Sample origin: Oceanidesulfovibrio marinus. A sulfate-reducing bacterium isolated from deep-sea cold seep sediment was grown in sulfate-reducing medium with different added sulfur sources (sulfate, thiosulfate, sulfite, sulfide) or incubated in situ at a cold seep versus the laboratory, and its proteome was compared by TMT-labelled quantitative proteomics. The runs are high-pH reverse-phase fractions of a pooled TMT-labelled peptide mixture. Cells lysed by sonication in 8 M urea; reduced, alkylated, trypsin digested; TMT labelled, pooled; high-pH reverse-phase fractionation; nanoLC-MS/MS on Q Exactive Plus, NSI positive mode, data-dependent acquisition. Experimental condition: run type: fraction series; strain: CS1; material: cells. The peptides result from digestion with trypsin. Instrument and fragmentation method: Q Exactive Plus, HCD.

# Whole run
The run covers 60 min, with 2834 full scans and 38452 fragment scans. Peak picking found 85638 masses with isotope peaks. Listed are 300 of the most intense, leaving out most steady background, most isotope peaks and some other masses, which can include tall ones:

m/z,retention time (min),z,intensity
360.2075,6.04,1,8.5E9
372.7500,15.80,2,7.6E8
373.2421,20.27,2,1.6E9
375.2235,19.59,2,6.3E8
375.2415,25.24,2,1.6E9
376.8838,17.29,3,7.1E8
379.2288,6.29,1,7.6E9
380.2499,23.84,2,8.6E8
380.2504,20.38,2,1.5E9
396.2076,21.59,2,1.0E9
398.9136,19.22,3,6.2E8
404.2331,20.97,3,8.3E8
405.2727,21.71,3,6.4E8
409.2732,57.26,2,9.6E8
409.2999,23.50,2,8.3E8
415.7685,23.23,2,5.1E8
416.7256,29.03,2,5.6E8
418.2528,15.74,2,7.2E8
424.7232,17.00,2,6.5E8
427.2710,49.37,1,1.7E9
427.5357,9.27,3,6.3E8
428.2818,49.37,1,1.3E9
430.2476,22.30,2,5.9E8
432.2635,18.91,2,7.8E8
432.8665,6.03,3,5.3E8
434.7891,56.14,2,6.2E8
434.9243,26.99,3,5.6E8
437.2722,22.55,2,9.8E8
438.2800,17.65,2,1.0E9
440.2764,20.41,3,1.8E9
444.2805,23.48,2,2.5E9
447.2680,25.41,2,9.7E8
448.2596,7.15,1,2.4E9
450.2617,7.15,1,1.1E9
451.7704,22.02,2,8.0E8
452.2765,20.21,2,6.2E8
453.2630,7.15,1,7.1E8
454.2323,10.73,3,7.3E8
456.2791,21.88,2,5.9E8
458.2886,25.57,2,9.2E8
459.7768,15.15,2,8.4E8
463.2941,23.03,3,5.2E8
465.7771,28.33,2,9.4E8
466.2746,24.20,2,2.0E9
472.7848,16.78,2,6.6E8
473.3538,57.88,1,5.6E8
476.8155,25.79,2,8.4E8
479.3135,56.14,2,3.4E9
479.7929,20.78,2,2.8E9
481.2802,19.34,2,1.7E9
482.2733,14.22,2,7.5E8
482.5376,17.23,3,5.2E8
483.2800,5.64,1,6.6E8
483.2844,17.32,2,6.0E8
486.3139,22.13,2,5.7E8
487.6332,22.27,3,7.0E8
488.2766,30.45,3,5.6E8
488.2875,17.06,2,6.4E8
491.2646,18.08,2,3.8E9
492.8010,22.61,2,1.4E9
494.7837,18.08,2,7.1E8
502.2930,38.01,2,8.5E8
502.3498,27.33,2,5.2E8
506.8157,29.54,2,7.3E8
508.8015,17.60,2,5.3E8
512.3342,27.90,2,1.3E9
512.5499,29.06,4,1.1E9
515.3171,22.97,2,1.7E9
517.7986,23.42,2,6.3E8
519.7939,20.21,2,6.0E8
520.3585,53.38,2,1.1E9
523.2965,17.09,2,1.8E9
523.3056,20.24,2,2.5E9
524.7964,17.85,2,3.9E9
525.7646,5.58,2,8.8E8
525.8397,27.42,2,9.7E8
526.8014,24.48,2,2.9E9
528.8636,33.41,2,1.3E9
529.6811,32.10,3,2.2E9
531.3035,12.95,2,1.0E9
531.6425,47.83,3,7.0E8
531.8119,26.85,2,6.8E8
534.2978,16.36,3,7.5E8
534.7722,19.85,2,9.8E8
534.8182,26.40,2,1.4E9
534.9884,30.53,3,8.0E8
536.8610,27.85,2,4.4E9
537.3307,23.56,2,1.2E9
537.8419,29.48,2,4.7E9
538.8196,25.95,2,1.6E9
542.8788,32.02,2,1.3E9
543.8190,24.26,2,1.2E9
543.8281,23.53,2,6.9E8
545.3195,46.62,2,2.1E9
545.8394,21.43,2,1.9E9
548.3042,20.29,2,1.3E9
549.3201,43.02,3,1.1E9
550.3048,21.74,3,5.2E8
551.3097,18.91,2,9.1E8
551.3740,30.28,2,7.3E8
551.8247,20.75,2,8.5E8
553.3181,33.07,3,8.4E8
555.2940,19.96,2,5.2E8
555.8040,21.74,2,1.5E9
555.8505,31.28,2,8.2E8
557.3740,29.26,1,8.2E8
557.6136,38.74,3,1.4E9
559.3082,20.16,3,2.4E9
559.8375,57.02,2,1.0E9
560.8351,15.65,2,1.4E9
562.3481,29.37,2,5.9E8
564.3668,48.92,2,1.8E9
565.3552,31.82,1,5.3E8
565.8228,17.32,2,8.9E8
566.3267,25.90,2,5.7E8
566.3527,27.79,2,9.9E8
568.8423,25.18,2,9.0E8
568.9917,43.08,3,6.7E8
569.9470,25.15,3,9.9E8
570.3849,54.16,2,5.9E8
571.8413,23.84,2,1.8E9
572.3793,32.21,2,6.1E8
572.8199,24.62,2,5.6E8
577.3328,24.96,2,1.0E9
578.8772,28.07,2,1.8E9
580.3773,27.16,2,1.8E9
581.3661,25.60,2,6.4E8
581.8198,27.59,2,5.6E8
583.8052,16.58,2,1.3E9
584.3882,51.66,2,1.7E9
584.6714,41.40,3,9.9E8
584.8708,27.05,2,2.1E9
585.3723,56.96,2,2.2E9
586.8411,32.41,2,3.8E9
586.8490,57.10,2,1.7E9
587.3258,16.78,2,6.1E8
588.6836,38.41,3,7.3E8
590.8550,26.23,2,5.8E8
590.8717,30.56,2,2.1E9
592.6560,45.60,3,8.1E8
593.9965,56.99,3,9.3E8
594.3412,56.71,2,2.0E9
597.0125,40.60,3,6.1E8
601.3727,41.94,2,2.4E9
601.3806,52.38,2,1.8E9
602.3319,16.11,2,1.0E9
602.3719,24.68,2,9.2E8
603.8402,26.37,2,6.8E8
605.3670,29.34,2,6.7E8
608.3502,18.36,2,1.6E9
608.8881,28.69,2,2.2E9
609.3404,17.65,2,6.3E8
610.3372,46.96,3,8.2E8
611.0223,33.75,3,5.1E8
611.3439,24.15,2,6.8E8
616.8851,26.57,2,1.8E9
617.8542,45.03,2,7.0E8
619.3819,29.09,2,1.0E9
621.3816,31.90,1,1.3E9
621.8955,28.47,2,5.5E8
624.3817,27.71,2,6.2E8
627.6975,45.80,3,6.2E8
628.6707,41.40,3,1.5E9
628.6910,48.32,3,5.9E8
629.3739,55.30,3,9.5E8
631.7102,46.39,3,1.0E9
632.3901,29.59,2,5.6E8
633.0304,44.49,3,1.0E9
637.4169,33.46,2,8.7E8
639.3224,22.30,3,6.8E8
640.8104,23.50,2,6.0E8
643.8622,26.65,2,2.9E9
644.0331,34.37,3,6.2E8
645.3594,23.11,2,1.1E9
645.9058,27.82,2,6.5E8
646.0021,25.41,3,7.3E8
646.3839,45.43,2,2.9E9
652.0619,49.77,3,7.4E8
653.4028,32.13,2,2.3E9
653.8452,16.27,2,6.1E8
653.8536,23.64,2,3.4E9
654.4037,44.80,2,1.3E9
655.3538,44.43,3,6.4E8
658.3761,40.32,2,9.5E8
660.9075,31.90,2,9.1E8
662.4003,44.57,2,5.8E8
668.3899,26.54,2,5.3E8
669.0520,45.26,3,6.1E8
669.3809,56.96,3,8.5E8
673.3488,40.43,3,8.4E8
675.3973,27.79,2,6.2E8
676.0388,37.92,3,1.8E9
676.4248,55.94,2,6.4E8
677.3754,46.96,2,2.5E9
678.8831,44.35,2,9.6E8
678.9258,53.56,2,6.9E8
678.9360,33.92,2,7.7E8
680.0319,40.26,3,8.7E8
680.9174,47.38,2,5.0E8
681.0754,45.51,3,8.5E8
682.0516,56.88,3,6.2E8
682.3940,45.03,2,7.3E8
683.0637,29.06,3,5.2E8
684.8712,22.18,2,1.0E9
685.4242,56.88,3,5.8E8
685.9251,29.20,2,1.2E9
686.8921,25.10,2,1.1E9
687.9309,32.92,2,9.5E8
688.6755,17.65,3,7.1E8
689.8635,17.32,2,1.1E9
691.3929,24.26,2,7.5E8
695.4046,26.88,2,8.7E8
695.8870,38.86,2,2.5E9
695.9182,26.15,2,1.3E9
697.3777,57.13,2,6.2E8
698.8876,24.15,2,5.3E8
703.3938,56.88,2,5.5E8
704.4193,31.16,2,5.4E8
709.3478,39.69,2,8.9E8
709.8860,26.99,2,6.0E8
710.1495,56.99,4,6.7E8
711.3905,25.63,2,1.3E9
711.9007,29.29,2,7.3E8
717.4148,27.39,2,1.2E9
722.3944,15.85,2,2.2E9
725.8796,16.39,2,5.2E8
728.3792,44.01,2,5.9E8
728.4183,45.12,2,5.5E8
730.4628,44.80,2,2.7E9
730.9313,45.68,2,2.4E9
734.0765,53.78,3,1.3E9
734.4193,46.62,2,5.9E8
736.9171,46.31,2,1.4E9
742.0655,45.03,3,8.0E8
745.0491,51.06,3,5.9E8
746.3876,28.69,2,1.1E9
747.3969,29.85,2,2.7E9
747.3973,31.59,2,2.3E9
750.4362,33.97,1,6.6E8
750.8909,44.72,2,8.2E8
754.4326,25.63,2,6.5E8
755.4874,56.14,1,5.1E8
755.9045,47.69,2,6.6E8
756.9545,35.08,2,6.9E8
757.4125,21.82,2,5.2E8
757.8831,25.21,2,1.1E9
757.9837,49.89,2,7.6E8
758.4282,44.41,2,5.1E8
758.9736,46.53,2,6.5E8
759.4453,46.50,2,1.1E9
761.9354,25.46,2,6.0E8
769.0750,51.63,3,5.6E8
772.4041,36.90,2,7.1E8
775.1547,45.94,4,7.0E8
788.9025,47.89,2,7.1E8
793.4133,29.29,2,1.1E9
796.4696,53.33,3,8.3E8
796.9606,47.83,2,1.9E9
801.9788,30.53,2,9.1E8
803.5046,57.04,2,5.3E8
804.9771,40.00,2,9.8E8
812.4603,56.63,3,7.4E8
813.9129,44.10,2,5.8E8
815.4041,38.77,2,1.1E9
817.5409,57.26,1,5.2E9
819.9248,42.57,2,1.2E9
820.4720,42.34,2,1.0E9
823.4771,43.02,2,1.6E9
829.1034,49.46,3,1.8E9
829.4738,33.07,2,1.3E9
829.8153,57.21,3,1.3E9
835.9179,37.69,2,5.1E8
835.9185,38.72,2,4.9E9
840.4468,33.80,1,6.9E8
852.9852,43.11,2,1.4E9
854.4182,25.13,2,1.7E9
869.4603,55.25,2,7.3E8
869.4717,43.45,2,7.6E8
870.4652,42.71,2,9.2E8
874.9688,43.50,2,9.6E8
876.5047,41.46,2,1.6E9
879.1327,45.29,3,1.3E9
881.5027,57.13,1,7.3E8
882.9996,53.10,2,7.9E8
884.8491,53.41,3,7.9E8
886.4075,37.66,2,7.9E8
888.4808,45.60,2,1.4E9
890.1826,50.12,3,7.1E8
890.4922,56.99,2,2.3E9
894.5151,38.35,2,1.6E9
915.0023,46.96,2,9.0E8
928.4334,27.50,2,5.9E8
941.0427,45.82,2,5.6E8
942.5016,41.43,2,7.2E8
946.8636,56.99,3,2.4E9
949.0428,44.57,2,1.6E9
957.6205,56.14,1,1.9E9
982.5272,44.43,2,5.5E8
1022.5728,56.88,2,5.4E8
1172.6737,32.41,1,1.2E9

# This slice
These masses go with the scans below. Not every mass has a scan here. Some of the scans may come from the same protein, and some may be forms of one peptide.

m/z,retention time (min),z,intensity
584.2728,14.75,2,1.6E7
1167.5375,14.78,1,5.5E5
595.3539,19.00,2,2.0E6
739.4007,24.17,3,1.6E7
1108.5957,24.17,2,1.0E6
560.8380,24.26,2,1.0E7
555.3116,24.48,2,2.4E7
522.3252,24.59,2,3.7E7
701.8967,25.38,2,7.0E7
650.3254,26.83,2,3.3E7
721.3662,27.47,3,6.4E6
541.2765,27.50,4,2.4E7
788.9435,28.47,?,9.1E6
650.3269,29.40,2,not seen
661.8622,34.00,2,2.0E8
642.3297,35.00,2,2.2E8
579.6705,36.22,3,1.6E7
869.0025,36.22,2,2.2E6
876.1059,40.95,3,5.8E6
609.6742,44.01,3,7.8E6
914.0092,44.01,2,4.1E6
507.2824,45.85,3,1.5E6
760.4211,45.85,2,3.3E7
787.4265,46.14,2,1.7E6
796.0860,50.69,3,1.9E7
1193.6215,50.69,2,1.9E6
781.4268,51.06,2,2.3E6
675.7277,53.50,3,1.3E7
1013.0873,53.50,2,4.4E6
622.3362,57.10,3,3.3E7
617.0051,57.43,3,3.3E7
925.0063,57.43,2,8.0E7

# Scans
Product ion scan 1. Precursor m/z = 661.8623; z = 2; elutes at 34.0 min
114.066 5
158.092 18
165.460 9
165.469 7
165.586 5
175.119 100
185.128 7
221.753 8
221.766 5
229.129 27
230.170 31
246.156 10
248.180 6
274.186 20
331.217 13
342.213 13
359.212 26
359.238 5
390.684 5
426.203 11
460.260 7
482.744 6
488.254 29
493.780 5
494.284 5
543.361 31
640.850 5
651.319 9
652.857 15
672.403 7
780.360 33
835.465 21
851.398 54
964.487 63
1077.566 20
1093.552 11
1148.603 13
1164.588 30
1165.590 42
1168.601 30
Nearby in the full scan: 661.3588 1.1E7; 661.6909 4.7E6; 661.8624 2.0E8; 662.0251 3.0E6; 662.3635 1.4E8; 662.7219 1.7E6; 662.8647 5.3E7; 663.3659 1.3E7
Plausible peptides:
  [TMT6plex]-EEYEALLAR 0.99
Protein: Polyhydroxyalkanoate synthesis regulator phasin (DQK91_09500, A0A6P1ZJK4)
Identified fragments: y1-NH3 = 158.092 | y1 = 175.119 | internal AL = 185.128 | y2-NH3 = 229.129 | whole tag = 230.170 | y2 = 246.156 | a1 = 331.217 | y3-NH3 = 342.213 | b1 = 359.212 | y3 = 359.238 | a2 = 460.260 | b2 = 488.254 | y5 = 543.361 | b3 = 651.319 | parent-H2O²⁺ = 652.857 | y6 = 672.403 | b4 = 780.360 | y7 = 835.465 | b5 = 851.398 | b6 = 964.487 | b7 = 1077.566 | b8 = 1148.603

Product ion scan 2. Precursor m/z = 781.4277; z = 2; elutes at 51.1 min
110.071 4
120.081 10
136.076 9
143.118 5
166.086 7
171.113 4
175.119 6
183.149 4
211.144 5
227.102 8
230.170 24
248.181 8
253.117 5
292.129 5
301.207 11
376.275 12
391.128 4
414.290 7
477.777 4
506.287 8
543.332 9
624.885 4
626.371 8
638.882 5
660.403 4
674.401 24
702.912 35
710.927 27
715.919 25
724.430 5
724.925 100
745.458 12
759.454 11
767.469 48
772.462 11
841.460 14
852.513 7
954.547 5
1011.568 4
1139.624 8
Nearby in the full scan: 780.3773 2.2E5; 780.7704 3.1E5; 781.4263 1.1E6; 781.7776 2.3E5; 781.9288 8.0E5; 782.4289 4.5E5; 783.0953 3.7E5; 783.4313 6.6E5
Plausible peptides:
  [TMT6plex]-EGPISQIGAGIGSF 0.90
Protein: Chloride channel protein (DQK91_03190, A0A6P1ZMN5)
Identified fragments: imm. F = 120.081 | y1 = 166.086 | whole tag = 230.170 | y2 = 253.117 | y3-H2O = 292.129 | b4 = 626.371 | b6 = 841.460 | b7 = 954.547 | b8 = 1011.568 | b10 = 1139.624

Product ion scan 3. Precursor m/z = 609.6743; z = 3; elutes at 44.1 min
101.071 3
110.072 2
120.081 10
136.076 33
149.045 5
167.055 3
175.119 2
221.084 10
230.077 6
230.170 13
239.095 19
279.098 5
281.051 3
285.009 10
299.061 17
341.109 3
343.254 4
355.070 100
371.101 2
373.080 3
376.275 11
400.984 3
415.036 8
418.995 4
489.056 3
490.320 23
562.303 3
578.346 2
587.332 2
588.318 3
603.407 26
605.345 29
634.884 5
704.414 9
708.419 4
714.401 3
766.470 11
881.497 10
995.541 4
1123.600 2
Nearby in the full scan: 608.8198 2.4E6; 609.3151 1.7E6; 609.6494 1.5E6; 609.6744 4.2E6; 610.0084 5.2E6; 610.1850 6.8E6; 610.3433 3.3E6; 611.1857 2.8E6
Plausible peptides:
  [TMT6plex]-LFLYDNQVDNK[TMT6plex] 0.99
Protein: Chloride channel protein (DQK91_03190, A0A6P1ZMN5)
Identified fragments: imm. Q = 101.071 | imm. F = 120.081 | imm. Y = 136.076 | internal DN = 230.077 | whole tag = 230.170 | internal YD = 279.098 | b1 = 343.254 | y1 = 376.275 | b2 = 490.320 | y3-H2O = 587.332 | y3-NH3 = 588.318 | b3 = 603.407 | y3 = 605.345 | y4 = 704.414 | b4 = 766.470 | b5 = 881.497 | b6 = 995.541 | b7 = 1123.600

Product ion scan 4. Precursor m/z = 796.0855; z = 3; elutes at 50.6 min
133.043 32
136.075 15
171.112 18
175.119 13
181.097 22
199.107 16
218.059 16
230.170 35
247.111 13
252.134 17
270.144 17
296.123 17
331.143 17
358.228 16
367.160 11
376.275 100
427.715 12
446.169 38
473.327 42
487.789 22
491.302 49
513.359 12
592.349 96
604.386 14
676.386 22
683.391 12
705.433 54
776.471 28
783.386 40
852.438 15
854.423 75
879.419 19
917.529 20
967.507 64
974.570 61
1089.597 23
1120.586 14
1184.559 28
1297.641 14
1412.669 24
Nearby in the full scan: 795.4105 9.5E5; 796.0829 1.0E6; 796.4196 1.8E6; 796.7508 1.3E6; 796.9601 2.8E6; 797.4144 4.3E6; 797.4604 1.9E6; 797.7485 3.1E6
Plausible peptides:
  [TMT6plex]-QFYDAIC[Carbamidomethyl]GIDPTAITDK[TMT6plex] 0.99
Protein: Efflux RND transporter periplasmic adaptor subunit (DQK91_16955, A0A6P1ZDY5)
Identified fragments: imm. C(cam) = 133.043 | imm. Y = 136.075 | internal GI = 171.112 | internal PT-H2O = 181.097 | internal PT = 199.107 | internal C[Carbamidomethyl]G = 218.059 | whole tag = 230.170 | internal PTA-H2O = 252.134 | internal PTA = 270.144 | internal IC[Carbamidomethyl]G = 331.143 | b1 = 358.228 | y1 = 376.275 | internal C[Carbamidomethyl]GID = 446.169 | y7²⁺ = 487.789 | y2 = 491.302 | y3 = 592.349 | y4 = 705.433 | y5 = 776.471 | b4 = 783.386 | b5 = 854.423 | b6 = 967.507 | y7 = 974.570 | y8 = 1089.597 | b8 = 1184.559 | b9 = 1297.641 | b10 = 1412.669

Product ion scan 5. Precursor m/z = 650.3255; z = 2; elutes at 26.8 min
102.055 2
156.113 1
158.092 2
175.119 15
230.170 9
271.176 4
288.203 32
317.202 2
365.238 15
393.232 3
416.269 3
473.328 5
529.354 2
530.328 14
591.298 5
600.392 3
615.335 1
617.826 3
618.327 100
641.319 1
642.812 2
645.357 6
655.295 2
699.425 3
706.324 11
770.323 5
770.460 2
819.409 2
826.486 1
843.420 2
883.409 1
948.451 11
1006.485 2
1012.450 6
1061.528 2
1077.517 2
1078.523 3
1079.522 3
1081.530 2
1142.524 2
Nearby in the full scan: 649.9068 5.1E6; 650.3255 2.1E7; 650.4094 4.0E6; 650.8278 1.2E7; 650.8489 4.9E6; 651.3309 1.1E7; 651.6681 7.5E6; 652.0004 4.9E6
Plausible peptides:
  [TMT6plex]-YM[Oxidation]DDLEIR 0.99
Protein: Polyhydroxyalkanoate synthesis regulator phasin (DQK91_09500, A0A6P1ZJK4)
Identified fragments: imm. E = 102.055 | y1-NH3 = 158.092 | y1 = 175.119 | whole tag = 230.170 | y2-NH3 = 271.176 | y2 = 288.203 | a1 = 365.238 | b1 = 393.232 | y4 = 530.328 | b3-CH4SO = 591.298 | parent-CH4SO²⁺ = 618.327 | parent-H2O²⁺ = 641.319 | y5 = 645.357 | b3 = 655.295 | b4-CH4SO = 706.324 | b4 = 770.323 | b5-CH4SO = 819.409 | y7-CH4SO = 843.420 | b5 = 883.409 | b6-CH4SO = 948.451 | b6 = 1012.450 | b7-CH4SO = 1061.528

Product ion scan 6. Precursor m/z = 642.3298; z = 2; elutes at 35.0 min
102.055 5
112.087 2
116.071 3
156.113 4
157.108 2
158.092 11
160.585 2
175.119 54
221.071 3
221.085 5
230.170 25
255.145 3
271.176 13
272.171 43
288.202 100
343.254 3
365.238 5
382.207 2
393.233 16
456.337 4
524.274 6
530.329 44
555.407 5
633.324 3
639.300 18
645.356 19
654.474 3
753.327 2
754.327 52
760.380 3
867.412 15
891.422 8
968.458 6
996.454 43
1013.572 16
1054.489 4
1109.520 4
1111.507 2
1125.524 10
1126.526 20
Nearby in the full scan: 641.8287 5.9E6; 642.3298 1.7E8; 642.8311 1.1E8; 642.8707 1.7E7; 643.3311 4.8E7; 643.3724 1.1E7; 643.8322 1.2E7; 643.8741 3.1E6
Against scan 5, the neutral mass is about 15.99 Da lighter. The peaks in common include that scan's b1, y1, y2, y4 and y5. Moved by the same mass: scan 5's b3 to 639.300, b4 to 754.327, b5 to 867.412, b6 to 996.454.
Plausible peptides:
  [TMT6plex]-YMDDLEIR 0.99
Protein: Polyhydroxyalkanoate synthesis regulator phasin (DQK91_09500, A0A6P1ZJK4)
Identified fragments: imm. E = 102.055 | imm. R-NH3 = 112.087 | y1-H2O = 157.108 | y1-NH3 = 158.092 | y1 = 175.119 | whole tag = 230.170 | y2-NH3 = 271.176 | y2 = 288.202 | a1 = 365.238 | b1 = 393.233 | b2 = 524.274 | y4 = 530.329 | parent-H2O²⁺ = 633.324 | b3 = 639.300 | y5 = 645.356 | b4 = 754.327 | y6 = 760.380 | b5 = 867.412 | y7 = 891.422 | a6 = 968.458 | b6 = 996.454

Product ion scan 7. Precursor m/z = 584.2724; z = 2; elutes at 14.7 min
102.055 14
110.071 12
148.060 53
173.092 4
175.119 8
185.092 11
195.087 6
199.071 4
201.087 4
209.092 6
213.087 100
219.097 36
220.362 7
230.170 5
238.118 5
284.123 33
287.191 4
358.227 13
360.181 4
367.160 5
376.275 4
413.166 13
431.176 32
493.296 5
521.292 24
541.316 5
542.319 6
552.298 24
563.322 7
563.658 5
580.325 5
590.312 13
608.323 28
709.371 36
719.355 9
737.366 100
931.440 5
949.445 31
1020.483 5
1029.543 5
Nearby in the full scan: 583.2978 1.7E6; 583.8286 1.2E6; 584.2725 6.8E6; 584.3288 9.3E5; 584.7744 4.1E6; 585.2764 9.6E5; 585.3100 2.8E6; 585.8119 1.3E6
Plausible peptides:
  [TMT6plex]-GAYSEPDAE 0.99
Protein: Polyhydroxyalkanoate synthesis regulator phasin (DQK91_09500, A0A6P1ZJK4)
Identified fragments: imm. E = 102.055 | y1 = 148.060 | internal PD-CO = 185.092 | y2-H2O = 201.087 | internal PD = 213.087 | y2 = 219.097 | whole tag = 230.170 | internal PDA = 284.123 | b1 = 287.191 | b2 = 358.227 | y4-H2O = 413.166 | y4 = 431.176 | a3 = 493.296 | b3 = 521.292 | a4 = 580.325 | b4-H2O = 590.312 | b4 = 608.323 | a5 = 709.371 | b5-H2O = 719.355 | b5 = 737.366 | b7-H2O = 931.440 | b7 = 949.445 | b8 = 1020.483

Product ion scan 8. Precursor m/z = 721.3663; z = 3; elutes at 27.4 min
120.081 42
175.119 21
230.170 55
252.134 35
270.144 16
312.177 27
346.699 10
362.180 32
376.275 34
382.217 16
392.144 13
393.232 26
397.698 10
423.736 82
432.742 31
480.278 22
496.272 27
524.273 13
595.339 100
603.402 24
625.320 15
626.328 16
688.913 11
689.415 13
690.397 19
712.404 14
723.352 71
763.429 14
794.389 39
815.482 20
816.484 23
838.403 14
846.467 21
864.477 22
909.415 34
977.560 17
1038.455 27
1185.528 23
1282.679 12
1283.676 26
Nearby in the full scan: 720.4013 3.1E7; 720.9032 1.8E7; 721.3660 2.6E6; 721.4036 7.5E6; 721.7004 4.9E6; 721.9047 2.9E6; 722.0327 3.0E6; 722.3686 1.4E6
Plausible peptides:
  [TMT6plex]-HEVPATLFEDAPNAEHR 0.99
Protein: Amidohydrolase (E8L03_03530, A0ABX6NCT3)
Identified fragments: imm. F = 120.081 | y1 = 175.119 | whole tag = 230.170 | internal PAT-H2O = 252.134 | internal PAT = 270.144 | y2 = 312.177 | b4²⁺ = 346.699 | y6²⁺ = 362.180 | b5²⁺ = 382.217 | internal FED = 392.144 | y7²⁺ = 397.698 | b6-H2O²⁺ = 423.736 | b6²⁺ = 432.742 | b7-H2O²⁺ = 480.278 | b2 = 496.272 | b3 = 595.339 | y6 = 723.352 | b5 = 763.429 | y7 = 794.389 | b6-H2O = 846.467 | b6 = 864.477 | y8 = 909.415 | b7 = 977.560 | y9 = 1038.455 | y10 = 1185.528

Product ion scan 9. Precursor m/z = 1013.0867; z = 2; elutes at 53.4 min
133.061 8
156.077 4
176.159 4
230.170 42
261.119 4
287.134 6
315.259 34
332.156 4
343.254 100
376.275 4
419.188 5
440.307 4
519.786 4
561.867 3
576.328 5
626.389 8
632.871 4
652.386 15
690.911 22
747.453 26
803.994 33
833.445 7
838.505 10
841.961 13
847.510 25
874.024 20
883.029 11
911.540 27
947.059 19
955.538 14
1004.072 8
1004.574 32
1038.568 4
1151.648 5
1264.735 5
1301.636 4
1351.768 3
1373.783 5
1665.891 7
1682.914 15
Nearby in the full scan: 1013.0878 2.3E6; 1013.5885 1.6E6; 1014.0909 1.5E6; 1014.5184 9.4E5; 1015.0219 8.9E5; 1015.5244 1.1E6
Plausible peptides:
  [TMT6plex]-LPPDK[TMT6plex]IEEILSAGAN 0.99
Protein: NYN domain-containing protein (DQK91_09150, A0A6P1ZKG8)
Identified fragments: y1 = 133.061 | whole tag = 230.170 | y3 = 261.119 | internal SAGA = 287.134 | a1 = 315.259 | y4 = 332.156 | b1 = 343.254 | y5 = 419.188 | b2 = 440.307 | b7²⁺ = 626.389 | b4 = 652.386 | b8²⁺ = 690.911 | b9²⁺ = 747.453 | b10²⁺ = 803.994 | y14-NH3²⁺ = 833.445 | b11-H2O²⁺ = 838.505 | y14²⁺ = 841.961 | b11²⁺ = 847.510 | b12-H2O²⁺ = 874.024 | b12²⁺ = 883.029 | b13²⁺ = 911.540 | b14²⁺ = 947.059 | parent-H2O²⁺ = 1004.072 | parent-NH3²⁺ = 1004.574 | y11 = 1373.783 | y14-NH3 = 1665.891 | y14 = 1682.914

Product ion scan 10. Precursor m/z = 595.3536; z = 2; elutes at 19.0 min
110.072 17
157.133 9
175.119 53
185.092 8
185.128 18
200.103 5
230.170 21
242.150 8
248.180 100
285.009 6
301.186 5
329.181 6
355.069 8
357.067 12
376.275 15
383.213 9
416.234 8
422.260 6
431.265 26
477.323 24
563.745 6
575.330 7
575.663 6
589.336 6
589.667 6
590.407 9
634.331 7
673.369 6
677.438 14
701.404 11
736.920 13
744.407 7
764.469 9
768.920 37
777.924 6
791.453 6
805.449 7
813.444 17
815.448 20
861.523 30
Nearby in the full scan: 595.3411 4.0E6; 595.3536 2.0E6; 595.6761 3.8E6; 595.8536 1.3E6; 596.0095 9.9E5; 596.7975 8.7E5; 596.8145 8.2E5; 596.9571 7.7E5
Plausible peptides:
  LAGSPSSLTK[TMT6plex] 0.99
Protein: Efflux RND transporter periplasmic adaptor subunit (DQK91_16955, A0A6P1ZDY5)
Identified fragments: a2 = 157.133 | b2 = 185.128 | whole tag = 230.170 | b3 = 242.150 | a4 = 301.186 | b4 = 329.181 | y1 = 376.275 | y6-H2O²⁺ = 422.260 | y6²⁺ = 431.265 | y2 = 477.323 | y3 = 590.407 | y4 = 677.438 | y5 = 764.469 | y6 = 861.523

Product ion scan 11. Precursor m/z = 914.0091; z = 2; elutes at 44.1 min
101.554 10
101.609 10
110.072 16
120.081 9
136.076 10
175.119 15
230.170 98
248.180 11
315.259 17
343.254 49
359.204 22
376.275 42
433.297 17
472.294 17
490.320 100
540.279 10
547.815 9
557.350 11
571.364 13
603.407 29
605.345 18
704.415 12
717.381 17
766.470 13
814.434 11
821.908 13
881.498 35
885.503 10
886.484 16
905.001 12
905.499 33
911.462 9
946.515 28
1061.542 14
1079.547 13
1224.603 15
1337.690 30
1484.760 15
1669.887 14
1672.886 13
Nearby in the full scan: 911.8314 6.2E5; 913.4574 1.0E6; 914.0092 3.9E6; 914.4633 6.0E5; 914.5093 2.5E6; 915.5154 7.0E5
The same neutral mass as scan 3, at another charge and at about the same time. Shared peaks include that scan's b1, b2, b3, b4, b5, y1, y3 and y4.
Plausible peptides:
  [TMT6plex]-LFLYDNQVDNK[TMT6plex] 0.99
Protein: Chloride channel protein (DQK91_03190, A0A6P1ZMN5)
Identified fragments: imm. F = 120.081 | imm. Y = 136.076 | whole tag = 230.170 | a1 = 315.259 | b1 = 343.254 | y1 = 376.275 | b2 = 490.320 | b3 = 603.407 | y3 = 605.345 | y4 = 704.415 | b4 = 766.470 | b5 = 881.498 | parent-H2O²⁺ = 905.001 | parent-NH3²⁺ = 905.499 | y6 = 946.515 | y7 = 1061.542 | y8 = 1224.603 | b9 = 1337.690 | y10 = 1484.760

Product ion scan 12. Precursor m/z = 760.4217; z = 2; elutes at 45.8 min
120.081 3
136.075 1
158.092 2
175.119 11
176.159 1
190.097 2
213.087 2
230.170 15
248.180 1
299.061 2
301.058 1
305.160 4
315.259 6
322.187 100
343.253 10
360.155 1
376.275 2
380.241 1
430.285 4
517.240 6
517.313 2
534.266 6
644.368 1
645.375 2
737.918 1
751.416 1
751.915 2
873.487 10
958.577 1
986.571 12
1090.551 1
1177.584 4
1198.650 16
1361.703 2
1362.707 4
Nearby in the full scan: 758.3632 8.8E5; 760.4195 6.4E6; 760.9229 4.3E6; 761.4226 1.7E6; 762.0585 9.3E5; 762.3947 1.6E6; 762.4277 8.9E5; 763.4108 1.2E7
Plausible peptides:
  [TMT6plex]-LSSQDLIPDFR 0.99
Protein: NYN domain-containing protein (DQK91_09150, A0A6P1ZKG8)
Identified fragments: imm. F = 120.081 | y1-NH3 = 158.092 | y1 = 175.119 | internal PD = 213.087 | whole tag = 230.170 | y2-NH3 = 305.160 | a1 = 315.259 | y2 = 322.187 | b1 = 343.253 | internal PDF = 360.155 | b2 = 430.285 | y4-NH3 = 517.240 | b3 = 517.313 | y4 = 534.266 | b4 = 645.375 | parent-H2O²⁺ = 751.416 | parent-H2O²⁺ isotope = 751.915 | b6 = 873.487 | a7 = 958.577 | b7 = 986.571 | y9 = 1090.551 | y10 = 1177.584 | b9 = 1198.650

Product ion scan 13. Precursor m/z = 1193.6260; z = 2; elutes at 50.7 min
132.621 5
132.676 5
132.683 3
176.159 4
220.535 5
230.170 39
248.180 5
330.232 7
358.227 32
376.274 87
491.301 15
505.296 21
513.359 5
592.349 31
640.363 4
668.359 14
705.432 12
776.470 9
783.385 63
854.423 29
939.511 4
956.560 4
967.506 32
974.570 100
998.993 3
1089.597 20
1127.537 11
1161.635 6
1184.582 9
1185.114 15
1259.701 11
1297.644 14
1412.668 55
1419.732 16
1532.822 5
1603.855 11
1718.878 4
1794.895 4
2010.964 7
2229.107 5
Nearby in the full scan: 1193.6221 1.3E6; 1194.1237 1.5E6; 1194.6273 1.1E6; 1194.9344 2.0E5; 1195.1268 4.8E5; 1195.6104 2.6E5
The same neutral mass as scan 4, at another charge and at about the same time. Shared peaks include scan 4's b10, y1, y2, y3, y4, y5, y7 and y8.
Plausible peptides:
  [TMT6plex]-QFYDAIC[Carbamidomethyl]GIDPTAITDK[TMT6plex] 0.99
Protein: Efflux RND transporter periplasmic adaptor subunit (DQK91_16955, A0A6P1ZDY5)
Identified fragments: whole tag = 230.170 | a1 = 330.232 | b1 = 358.227 | y1 = 376.274 | y2 = 491.301 | b2 = 505.296 | y3 = 592.349 | a3 = 640.363 | b3 = 668.359 | y4 = 705.432 | y5 = 776.470 | b4 = 783.385 | b5 = 854.423 | a6 = 939.511 | y7-H2O = 956.560 | b6 = 967.506 | y7 = 974.570 | y8 = 1089.597 | b7 = 1127.537 | parent-NH3²⁺ = 1185.114 | y10 = 1259.701 | b9 = 1297.644 | b10 = 1412.668 | y11 = 1419.732 | y12 = 1532.822 | y13 = 1603.855 | y14 = 1718.878 | b14 = 1794.895 | b16 = 2010.964

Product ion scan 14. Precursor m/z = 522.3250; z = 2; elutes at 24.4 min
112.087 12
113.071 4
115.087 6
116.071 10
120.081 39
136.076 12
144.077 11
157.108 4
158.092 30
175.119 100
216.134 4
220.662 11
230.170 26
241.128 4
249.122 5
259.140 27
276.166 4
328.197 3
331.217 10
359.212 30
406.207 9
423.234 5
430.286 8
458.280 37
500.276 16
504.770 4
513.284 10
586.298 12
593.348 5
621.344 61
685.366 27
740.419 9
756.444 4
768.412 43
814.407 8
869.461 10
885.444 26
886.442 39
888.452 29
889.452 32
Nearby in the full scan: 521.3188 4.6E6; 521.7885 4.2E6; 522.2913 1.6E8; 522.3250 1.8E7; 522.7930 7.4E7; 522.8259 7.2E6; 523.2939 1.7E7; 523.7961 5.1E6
Plausible peptides:
  [TMT6plex]-AVEAVGLR 0.45
  none of these 0.55
Protein: Amidohydrolase (E8L03_03530, A0ABX6NCT3), if the peptide is right
Identified fragments: imm. R-NH3 = 112.087 | y1-H2O = 157.108 | y1-NH3 = 158.092 | y1 = 175.119 | whole tag = 230.170 | y3-NH3 = 328.197 | b6 = 756.444

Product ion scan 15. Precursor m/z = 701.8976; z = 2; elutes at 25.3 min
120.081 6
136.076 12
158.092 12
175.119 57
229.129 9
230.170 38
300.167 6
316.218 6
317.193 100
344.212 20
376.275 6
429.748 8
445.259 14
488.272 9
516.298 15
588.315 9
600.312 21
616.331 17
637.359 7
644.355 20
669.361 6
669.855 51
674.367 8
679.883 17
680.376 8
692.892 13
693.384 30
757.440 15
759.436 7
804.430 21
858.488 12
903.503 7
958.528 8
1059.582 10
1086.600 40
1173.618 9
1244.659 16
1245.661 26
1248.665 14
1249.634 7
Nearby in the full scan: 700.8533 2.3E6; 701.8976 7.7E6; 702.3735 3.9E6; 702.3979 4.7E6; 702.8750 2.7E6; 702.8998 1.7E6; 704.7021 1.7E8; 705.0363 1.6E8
Plausible peptides:
  [TMT6plex]-NTAQLTLDAAR 0.99
Protein: Efflux RND transporter periplasmic adaptor subunit (DQK91_16955, A0A6P1ZDY5)
Identified fragments: y1-NH3 = 158.092 | y1 = 175.119 | y2-NH3 = 229.129 | whole tag = 230.170 | y3-NH3 = 300.167 | a1 = 316.218 | y3 = 317.193 | b1 = 344.212 | b2 = 445.259 | b3 = 516.298 | b4 = 644.355 | parent-H2O²⁺ = 692.892 | parent-NH3²⁺ = 693.384 | b5 = 757.440 | y7 = 759.436 | b6 = 858.488 | y9 = 958.528 | y10 = 1059.582 | b8 = 1086.600

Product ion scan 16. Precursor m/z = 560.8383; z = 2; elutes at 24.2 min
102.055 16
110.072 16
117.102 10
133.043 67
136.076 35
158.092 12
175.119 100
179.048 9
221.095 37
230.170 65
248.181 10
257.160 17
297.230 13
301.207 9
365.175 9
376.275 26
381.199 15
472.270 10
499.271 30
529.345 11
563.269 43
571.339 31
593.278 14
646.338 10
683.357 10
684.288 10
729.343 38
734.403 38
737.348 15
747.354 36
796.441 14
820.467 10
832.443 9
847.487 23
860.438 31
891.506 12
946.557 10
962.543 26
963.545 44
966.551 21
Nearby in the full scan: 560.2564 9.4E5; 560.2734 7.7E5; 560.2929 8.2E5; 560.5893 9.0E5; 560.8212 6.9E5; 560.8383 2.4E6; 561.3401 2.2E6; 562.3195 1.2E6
Plausible peptides:
  [TMT6plex]-AGNVYIVR 0.99
Protein: Efflux RND transporter periplasmic adaptor subunit (DQK91_16955, A0A6P1ZDY5)
Identified fragments: imm. Y = 136.076 | y1-NH3 = 158.092 | y1 = 175.119 | whole tag = 230.170 | y2-NH3 = 257.160 | b1 = 301.207 | b3 = 472.270 | b4 = 571.339 | b5 = 734.403 | y7 = 820.467 | b6 = 847.487 | b7 = 946.557

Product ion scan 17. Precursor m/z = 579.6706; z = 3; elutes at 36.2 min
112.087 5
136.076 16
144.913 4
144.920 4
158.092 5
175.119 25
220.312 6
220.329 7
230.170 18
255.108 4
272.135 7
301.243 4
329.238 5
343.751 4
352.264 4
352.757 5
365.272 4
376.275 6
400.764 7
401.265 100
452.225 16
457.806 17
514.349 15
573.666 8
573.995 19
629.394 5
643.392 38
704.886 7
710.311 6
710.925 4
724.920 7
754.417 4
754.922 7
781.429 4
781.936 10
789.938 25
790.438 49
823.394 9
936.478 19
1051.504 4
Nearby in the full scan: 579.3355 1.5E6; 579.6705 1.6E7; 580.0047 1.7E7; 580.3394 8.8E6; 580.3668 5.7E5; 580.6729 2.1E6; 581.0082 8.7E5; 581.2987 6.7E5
Plausible peptides:
  [TMT6plex]-VK[TMT6plex]DILEEYNR 0.99
Protein: RelA/SpoT domain-containing protein (E8L03_09400, A0ABX6NEV4)
Identified fragments: imm. R-NH3 = 112.087 | imm. Y = 136.076 | y1-NH3 = 158.092 | y1 = 175.119 | whole tag = 230.170 | y2-NH3 = 272.135 | a1 = 301.243 | b1 = 329.238 | b2²⁺ = 343.751 | b3²⁺ = 401.265 | y3 = 452.225 | b4²⁺ = 457.806 | b5²⁺ = 514.349 | parent-H2O³⁺ = 573.666 | parent-NH3³⁺ = 573.995 | b7²⁺ = 643.392 | y9²⁺ = 704.886 | y5 = 710.311 | b8²⁺ = 724.920 | y6 = 823.394 | y7 = 936.478 | y8 = 1051.504

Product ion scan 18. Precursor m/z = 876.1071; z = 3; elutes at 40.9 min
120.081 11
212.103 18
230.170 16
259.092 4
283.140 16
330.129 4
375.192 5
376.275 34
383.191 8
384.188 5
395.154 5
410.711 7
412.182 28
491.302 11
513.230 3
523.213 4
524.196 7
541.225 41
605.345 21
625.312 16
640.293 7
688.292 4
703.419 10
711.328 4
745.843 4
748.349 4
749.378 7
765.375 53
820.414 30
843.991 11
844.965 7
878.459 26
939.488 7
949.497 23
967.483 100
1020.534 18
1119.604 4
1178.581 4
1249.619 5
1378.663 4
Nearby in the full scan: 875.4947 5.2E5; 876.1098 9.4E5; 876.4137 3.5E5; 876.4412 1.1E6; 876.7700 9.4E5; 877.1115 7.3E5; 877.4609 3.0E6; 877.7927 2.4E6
Plausible peptides:
  [TMT6plex]-QYNNAFPNAEEVAAIC[Carbamidomethyl]NDK[TMT6plex] 0.99
Protein: NYN domain-containing protein (DQK91_09150, A0A6P1ZKG8)
Identified fragments: imm. F = 120.081 | internal PN = 212.103 | whole tag = 230.170 | internal EE = 259.092 | internal PNA = 283.140 | internal AEE = 330.129 | y1 = 376.275 | y4²⁺ = 383.191 | internal PNAE = 412.182 | y2 = 491.302 | internal PNAEE = 541.225 | y3 = 605.345 | internal PNAEEV = 640.293 | y4-NH3 = 748.349 | b4 = 749.378 | y4 = 765.375 | b5 = 820.414 | y5 = 878.459 | a6 = 939.488 | y6 = 949.497 | b6 = 967.483 | y7 = 1020.534 | y8 = 1119.604 | b8 = 1178.581 | b9 = 1249.619 | b10 = 1378.663

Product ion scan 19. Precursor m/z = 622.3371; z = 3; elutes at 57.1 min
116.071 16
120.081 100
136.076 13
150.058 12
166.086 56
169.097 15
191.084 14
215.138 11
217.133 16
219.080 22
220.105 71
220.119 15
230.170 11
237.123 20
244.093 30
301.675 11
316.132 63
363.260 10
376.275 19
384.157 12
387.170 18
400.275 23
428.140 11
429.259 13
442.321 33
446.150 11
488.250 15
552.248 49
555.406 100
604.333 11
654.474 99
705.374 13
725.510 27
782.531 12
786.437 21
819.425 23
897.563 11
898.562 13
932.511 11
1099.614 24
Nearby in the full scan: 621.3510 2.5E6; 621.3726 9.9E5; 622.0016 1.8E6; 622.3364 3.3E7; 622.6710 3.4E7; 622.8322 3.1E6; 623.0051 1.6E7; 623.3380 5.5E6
Plausible peptides:
  [TMT6plex]-LVLVAGDSDLTPAM[Oxidation]AF 0.98
Protein: NYN domain-containing protein (DQK91_09150, A0A6P1ZKG8)
Identified fragments: imm. F = 120.081 | y1 = 166.086 | internal PA = 169.097 | internal AM[Oxidation]-CO = 191.084 | internal LT = 215.138 | internal AM[Oxidation] = 219.080 | whole tag = 230.170 | y2 = 237.123 | internal AGD = 244.093 | internal PAM[Oxidation] = 316.132 | y3 = 384.157 | internal PAM[Oxidation]A = 387.170 | b2 = 442.321 | y5-CH4SO = 488.250 | y5 = 552.248 | b3 = 555.406 | b4 = 654.474 | b5 = 725.510 | b6 = 782.531 | b7 = 897.563 | b9 = 1099.614

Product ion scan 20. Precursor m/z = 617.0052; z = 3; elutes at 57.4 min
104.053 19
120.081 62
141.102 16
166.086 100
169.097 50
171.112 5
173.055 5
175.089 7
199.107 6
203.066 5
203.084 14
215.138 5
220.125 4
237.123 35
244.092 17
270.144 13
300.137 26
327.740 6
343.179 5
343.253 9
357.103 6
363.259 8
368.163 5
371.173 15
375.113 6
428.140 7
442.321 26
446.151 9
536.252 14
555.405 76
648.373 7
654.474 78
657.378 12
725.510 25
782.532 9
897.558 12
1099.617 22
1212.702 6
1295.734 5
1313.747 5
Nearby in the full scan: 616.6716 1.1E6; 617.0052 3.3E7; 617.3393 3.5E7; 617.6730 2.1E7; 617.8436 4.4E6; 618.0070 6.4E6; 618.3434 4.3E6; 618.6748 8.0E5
Relative to scan 19, this peptide measures about 16.00 Da lighter. Shared peaks include that scan's b3, b4, b5, b6, b7, b9, y1 and y2. Moved by the same mass: that scan's y3 to 368.163, y5 to 536.252.
Plausible peptides:
  [TMT6plex]-LVLVAGDSDLTPAMAF 0.99
Protein: NYN domain-containing protein (DQK91_09150, A0A6P1ZKG8)
Identified fragments: imm. M = 104.053 | imm. F = 120.081 | internal PA-CO = 141.102 | y1 = 166.086 | internal PA = 169.097 | internal VA = 171.112 | internal GD = 173.055 | internal AM-CO = 175.089 | internal TP = 199.107 | internal DS = 203.066 | internal AM = 203.084 | internal LT = 215.138 | y2 = 237.123 | internal AGD = 244.092 | internal TPA = 270.144 | internal PAM = 300.137 | b1 = 343.253 | y3 = 368.163 | internal PAMA = 371.173 | internal GDSD = 375.113 | b2 = 442.321 | y5 = 536.252 | b3 = 555.405 | b4 = 654.474 | b5 = 725.510 | b6 = 782.532 | b7 = 897.558 | b9 = 1099.617 | b10 = 1212.702 | b11-H2O = 1295.734 | b11 = 1313.747

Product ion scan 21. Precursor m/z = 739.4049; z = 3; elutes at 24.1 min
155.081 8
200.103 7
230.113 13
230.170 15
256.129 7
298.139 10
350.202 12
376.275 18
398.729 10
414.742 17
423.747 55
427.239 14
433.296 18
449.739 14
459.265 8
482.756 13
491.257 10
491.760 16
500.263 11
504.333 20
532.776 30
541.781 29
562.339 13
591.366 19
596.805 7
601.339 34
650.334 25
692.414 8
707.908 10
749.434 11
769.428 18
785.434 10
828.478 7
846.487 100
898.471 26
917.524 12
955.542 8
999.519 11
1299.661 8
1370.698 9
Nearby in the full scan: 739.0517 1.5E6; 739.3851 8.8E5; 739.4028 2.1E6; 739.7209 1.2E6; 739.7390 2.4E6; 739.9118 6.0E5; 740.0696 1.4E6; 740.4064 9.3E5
Plausible peptides:
  [TMT6plex]-EIEPAETTQAAPGTSGAK[TMT6plex] 0.90
Protein: Efflux RND transporter periplasmic adaptor subunit (DQK91_16955, A0A6P1ZDY5)
Identified fragments: internal PG = 155.081 | internal QA = 200.103 | internal TQ = 230.113 | whole tag = 230.170 | internal PGT = 256.129 | internal EPA = 298.139 | y1 = 376.275 | y7-H2O²⁺ = 414.742 | y7²⁺ = 423.747 | y8²⁺ = 459.265 | y3 = 504.333 | y4 = 591.366 | b3 = 601.339 | y5 = 692.414 | y6 = 749.434 | b5 = 769.428 | y7-H2O = 828.478 | y7 = 846.487 | b6 = 898.471 | y8 = 917.524 | b7 = 999.519 | b10 = 1299.661 | b11 = 1370.698

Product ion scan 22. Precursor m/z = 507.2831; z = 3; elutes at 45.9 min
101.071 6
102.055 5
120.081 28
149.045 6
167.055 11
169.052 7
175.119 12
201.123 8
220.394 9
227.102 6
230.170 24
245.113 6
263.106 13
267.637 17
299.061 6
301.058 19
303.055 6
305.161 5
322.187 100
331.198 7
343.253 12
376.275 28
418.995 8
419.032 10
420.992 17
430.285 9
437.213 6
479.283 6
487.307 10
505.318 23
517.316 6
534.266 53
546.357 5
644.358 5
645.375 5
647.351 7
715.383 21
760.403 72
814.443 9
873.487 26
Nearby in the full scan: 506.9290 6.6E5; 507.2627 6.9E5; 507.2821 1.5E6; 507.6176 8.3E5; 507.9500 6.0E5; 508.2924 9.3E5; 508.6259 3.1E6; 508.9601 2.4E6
The same neutral mass as scan 12, in a different charge state and at about the same time. Shared peaks include that scan's b1, b2, b3, b4, b6, y1, y2 and y4.
Plausible peptides:
  [TMT6plex]-LSSQDLIPDFR 0.99
Protein: NYN domain-containing protein (DQK91_09150, A0A6P1ZKG8)
Identified fragments: imm. Q = 101.071 | imm. F = 120.081 | y1 = 175.119 | whole tag = 230.170 | y4²⁺ = 267.637 | y2-NH3 = 305.161 | y2 = 322.187 | b1 = 343.253 | b2 = 430.285 | y3 = 437.213 | b3 = 517.316 | y4 = 534.266 | b4 = 645.375 | y5 = 647.351 | b5 = 760.403 | b6 = 873.487

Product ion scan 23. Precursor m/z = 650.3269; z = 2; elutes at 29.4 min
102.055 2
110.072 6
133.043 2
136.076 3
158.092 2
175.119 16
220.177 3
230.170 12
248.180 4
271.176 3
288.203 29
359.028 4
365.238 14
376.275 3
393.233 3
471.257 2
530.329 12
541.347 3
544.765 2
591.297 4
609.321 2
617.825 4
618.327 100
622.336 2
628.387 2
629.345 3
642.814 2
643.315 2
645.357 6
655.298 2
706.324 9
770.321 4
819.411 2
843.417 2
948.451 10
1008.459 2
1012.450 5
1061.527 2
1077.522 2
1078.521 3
Same precursor as scan 5, but 3 min later. Shared peaks include scan 5's b1, b3, b4, b6, y1, y2, y4 and y5.
Plausible peptides:
  [TMT6plex]-YM[Oxidation]DDLEIR 0.99
Protein: Polyhydroxyalkanoate synthesis regulator phasin (DQK91_09500, A0A6P1ZJK4)
Identified fragments: imm. E = 102.055 | imm. Y = 136.076 | y1-NH3 = 158.092 | y1 = 175.119 | whole tag = 230.170 | y2-NH3 = 271.176 | y2 = 288.203 | a1 = 365.238 | b1 = 393.233 | y4 = 530.329 | b3-CH4SO = 591.297 | parent-CH4SO²⁺ = 618.327 | y5 = 645.357 | b3 = 655.298 | b4-CH4SO = 706.324 | b4 = 770.321 | b5-CH4SO = 819.411 | y7-CH4SO = 843.417 | b6-CH4SO = 948.451 | b6 = 1012.450 | b7-CH4SO = 1061.527

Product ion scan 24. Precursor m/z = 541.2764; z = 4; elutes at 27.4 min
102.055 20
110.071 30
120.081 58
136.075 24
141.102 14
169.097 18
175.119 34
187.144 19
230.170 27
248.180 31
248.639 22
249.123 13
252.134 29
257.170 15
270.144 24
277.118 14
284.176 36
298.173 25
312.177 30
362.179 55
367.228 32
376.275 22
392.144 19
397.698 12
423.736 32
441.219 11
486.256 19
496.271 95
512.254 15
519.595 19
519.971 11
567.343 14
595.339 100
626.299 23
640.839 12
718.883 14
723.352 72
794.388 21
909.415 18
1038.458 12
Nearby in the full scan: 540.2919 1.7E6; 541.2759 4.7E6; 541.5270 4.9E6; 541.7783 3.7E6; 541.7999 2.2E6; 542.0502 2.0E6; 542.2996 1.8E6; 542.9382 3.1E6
The same neutral mass as scan 8, at another charge and at about the same time. Recurring here: scan 8's y1, y2, y6, y6²⁺, y7, y7²⁺, y8 and y9.
Plausible peptides:
  [TMT6plex]-HEVPATLFEDAPNAEHR 0.99
Protein: Amidohydrolase (E8L03_03530, A0ABX6NCT3)
Identified fragments: imm. E = 102.055 | imm. H = 110.071 | imm. F = 120.081 | internal PA-CO = 141.102 | internal PA = 169.097 | y1 = 175.119 | whole tag = 230.170 | b2²⁺ = 248.639 | internal FE-CO = 249.123 | internal PAT-H2O = 252.134 | internal PAT = 270.144 | internal FE = 277.118 | b3²⁺ = 298.173 | y2 = 312.177 | y6²⁺ = 362.179 | b1 = 367.228 | internal FED = 392.144 | y7²⁺ = 397.698 | b6-H2O²⁺ = 423.736 | y3 = 441.219 | b2 = 496.271 | y4 = 512.254 | a3 = 567.343 | b3 = 595.339 | y5 = 626.299 | y6 = 723.352 | y7 = 794.388 | y8 = 909.415 | y9 = 1038.458

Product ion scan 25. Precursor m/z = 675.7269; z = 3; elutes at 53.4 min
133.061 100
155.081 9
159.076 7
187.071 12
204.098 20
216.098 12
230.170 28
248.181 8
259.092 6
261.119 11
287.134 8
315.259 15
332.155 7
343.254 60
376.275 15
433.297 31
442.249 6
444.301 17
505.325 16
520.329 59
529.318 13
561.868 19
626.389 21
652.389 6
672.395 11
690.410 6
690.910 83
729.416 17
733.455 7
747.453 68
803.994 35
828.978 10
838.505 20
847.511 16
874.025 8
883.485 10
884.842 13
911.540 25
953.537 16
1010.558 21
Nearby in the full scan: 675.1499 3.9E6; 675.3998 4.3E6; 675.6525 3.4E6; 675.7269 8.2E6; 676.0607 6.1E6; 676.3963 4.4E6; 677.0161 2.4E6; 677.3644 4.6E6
Same neutral mass as scan 9, in a different charge state and at about the same time. Recurring here: that scan's b8²⁺, b9²⁺, b10²⁺, b11²⁺, b13²⁺, y1, y3 and y4.
Plausible peptides:
  [TMT6plex]-LPPDK[TMT6plex]IEEILSAGAN 0.99
Protein: NYN domain-containing protein (DQK91_09150, A0A6P1ZKG8)
Identified fragments: y1 = 133.061 | internal SA = 159.076 | y2-NH3 = 187.071 | y2 = 204.098 | internal SAG = 216.098 | whole tag = 230.170 | internal EE = 259.092 | y3 = 261.119 | internal SAGA = 287.134 | a1 = 315.259 | y4 = 332.155 | b1 = 343.254 | b5²⁺ = 505.325 | b6²⁺ = 561.868 | b7²⁺ = 626.389 | b4 = 652.389 | b8²⁺ = 690.910 | b9²⁺ = 747.453 | b10²⁺ = 803.994 | b11-H2O²⁺ = 838.505 | b11²⁺ = 847.511 | b12-H2O²⁺ = 874.025 | b13²⁺ = 911.540

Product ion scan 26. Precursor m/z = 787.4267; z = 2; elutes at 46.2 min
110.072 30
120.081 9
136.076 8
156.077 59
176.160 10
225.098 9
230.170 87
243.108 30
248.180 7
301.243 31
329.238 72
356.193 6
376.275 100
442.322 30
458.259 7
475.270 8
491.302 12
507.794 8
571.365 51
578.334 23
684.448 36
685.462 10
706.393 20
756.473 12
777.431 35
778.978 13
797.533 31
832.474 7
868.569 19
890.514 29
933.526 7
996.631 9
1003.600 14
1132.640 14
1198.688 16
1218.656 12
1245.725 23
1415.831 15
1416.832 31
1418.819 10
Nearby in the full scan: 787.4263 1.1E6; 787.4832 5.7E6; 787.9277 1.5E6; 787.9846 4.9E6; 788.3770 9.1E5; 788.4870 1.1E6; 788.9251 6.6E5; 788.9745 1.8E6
Plausible peptides:
  [TMT6plex]-TGSPLFTVADLSH 0.99
Protein: Efflux RND transporter periplasmic adaptor subunit (DQK91_16955, A0A6P1ZDY5)
Identified fragments: imm. H = 110.072 | imm. F = 120.081 | y1 = 156.077 | y2-H2O = 225.098 | whole tag = 230.170 | y2 = 243.108 | y3 = 356.193 | b3 = 475.270 | b6 = 832.474 | b7 = 933.526 | b10 = 1218.656

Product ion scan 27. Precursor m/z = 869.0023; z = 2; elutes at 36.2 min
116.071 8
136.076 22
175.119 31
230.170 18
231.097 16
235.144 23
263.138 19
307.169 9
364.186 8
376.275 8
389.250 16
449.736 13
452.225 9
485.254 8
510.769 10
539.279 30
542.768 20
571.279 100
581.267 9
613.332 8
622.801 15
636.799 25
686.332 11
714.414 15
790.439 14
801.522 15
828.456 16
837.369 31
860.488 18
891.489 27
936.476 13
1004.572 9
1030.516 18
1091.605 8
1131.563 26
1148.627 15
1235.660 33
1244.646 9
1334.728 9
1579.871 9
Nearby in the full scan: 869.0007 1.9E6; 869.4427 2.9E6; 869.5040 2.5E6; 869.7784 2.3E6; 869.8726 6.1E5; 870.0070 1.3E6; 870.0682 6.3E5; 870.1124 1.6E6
Same neutral mass as scan 17, in a different charge state and at about the same time. The peaks in common include that scan's y1, y3 and y7.
Plausible peptides:
  [TMT6plex]-VK[TMT6plex]DILEEYNR 0.90
Protein: RelA/SpoT domain-containing protein (E8L03_09400, A0ABX6NEV4)
Identified fragments: imm. Y = 136.076 | y1 = 175.119 | whole tag = 230.170 | y3 = 452.225 | y4 = 581.267 | b3 = 801.522 | parent-NH3²⁺ = 860.488 | y7 = 936.476

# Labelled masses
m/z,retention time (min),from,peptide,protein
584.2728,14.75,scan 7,[TMT6plex]-GAYSEPDAE,Polyhydroxyalkanoate synthesis regulator phasin (A0A6P1ZJK4)
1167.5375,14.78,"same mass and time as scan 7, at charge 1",[TMT6plex]-GAYSEPDAE,Polyhydroxyalkanoate synthesis regulator phasin (A0A6P1ZJK4)
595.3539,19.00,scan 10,LAGSPSSLTK[TMT6plex],Efflux RND transporter periplasmic adaptor subunit (A0A6P1ZDY5)
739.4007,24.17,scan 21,[TMT6plex]-EIEPAETTQAAPGTSGAK[TMT6plex],Efflux RND transporter periplasmic adaptor subunit (A0A6P1ZDY5)
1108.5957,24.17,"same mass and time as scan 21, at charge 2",[TMT6plex]-EIEPAETTQAAPGTSGAK[TMT6plex],Efflux RND transporter periplasmic adaptor subunit (A0A6P1ZDY5)
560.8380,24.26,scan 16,[TMT6plex]-AGNVYIVR,Efflux RND transporter periplasmic adaptor subunit (A0A6P1ZDY5)
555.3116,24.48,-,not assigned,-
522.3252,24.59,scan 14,[TMT6plex]-AVEAVGLR (only a guess),"Amidohydrolase (A0ABX6NCT3), if the peptide is right"
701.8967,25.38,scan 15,[TMT6plex]-NTAQLTLDAAR,Efflux RND transporter periplasmic adaptor subunit (A0A6P1ZDY5)
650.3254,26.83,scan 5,[TMT6plex]-YM[Oxidation]DDLEIR,Polyhydroxyalkanoate synthesis regulator phasin (A0A6P1ZJK4)
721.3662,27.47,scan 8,[TMT6plex]-HEVPATLFEDAPNAEHR,Amidohydrolase (A0ABX6NCT3)
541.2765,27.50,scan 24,[TMT6plex]-HEVPATLFEDAPNAEHR,Amidohydrolase (A0ABX6NCT3)
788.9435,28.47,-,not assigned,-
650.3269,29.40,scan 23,[TMT6plex]-YM[Oxidation]DDLEIR,Polyhydroxyalkanoate synthesis regulator phasin (A0A6P1ZJK4)
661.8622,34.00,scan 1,[TMT6plex]-EEYEALLAR,Polyhydroxyalkanoate synthesis regulator phasin (A0A6P1ZJK4)
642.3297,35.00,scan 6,[TMT6plex]-YMDDLEIR,Polyhydroxyalkanoate synthesis regulator phasin (A0A6P1ZJK4)
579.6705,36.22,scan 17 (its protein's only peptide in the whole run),[TMT6plex]-VK[TMT6plex]DILEEYNR,RelA/SpoT domain-containing protein (A0ABX6NEV4) (rests on one peptide)
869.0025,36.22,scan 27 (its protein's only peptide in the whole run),[TMT6plex]-VK[TMT6plex]DILEEYNR,RelA/SpoT domain-containing protein (A0ABX6NEV4) (rests on one peptide)
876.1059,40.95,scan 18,[TMT6plex]-QYNNAFPNAEEVAAIC[Carbamidomethyl]NDK[TMT6plex],NYN domain-containing protein (A0A6P1ZKG8)
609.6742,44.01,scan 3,[TMT6plex]-LFLYDNQVDNK[TMT6plex],Chloride channel protein (A0A6P1ZMN5)
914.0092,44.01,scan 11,[TMT6plex]-LFLYDNQVDNK[TMT6plex],Chloride channel protein (A0A6P1ZMN5)
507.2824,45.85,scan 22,[TMT6plex]-LSSQDLIPDFR,NYN domain-containing protein (A0A6P1ZKG8)
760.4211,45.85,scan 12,[TMT6plex]-LSSQDLIPDFR,NYN domain-containing protein (A0A6P1ZKG8)
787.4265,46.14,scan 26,[TMT6plex]-TGSPLFTVADLSH,Efflux RND transporter periplasmic adaptor subunit (A0A6P1ZDY5)
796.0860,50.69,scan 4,[TMT6plex]-QFYDAIC[Carbamidomethyl]GIDPTAITDK[TMT6plex],Efflux RND transporter periplasmic adaptor subunit (A0A6P1ZDY5)
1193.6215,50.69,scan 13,[TMT6plex]-QFYDAIC[Carbamidomethyl]GIDPTAITDK[TMT6plex],Efflux RND transporter periplasmic adaptor subunit (A0A6P1ZDY5)
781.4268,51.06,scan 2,[TMT6plex]-EGPISQIGAGIGSF,Chloride channel protein (A0A6P1ZMN5)
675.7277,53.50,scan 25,[TMT6plex]-LPPDK[TMT6plex]IEEILSAGAN,NYN domain-containing protein (A0A6P1ZKG8)
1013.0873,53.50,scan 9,[TMT6plex]-LPPDK[TMT6plex]IEEILSAGAN,NYN domain-containing protein (A0A6P1ZKG8)
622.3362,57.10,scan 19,[TMT6plex]-LVLVAGDSDLTPAM[Oxidation]AF,NYN domain-containing protein (A0A6P1ZKG8)
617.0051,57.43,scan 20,[TMT6plex]-LVLVAGDSDLTPAMAF,NYN domain-containing protein (A0A6P1ZKG8)
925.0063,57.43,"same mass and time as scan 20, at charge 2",[TMT6plex]-LVLVAGDSDLTPAMAF,NYN domain-containing protein (A0A6P1ZKG8)

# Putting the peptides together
- Scans 1, 5, 6, 7 and 23: 3 peptides of Polyhydroxyalkanoate synthesis regulator phasin (DQK91_09500, A0A6P1ZJK4). These scans cover residues 55-62, 80-88 and 100-108 of its 108 residues.
- Scans 2, 3 and 11: 2 peptides of Chloride channel protein (DQK91_03190, A0A6P1ZMN5). These scans cover residues 153-166 and 441-451 of its 602 residues.
- Scans 4, 10, 13, 15, 16, 21 and 26: 6 peptides of Efflux RND transporter periplasmic adaptor subunit (DQK91_16955, A0A6P1ZDY5). These scans cover residues 198-218, 267-279, 402-409, 519-535 and 742-759 of its 917 residues.
- Scans 9, 12, 18, 19, 20, 22 and 25: 4 peptides of NYN domain-containing protein (DQK91_09150, A0A6P1ZKG8). These scans cover residues 62-80, 154-179 and 203-218 of its 251 residues.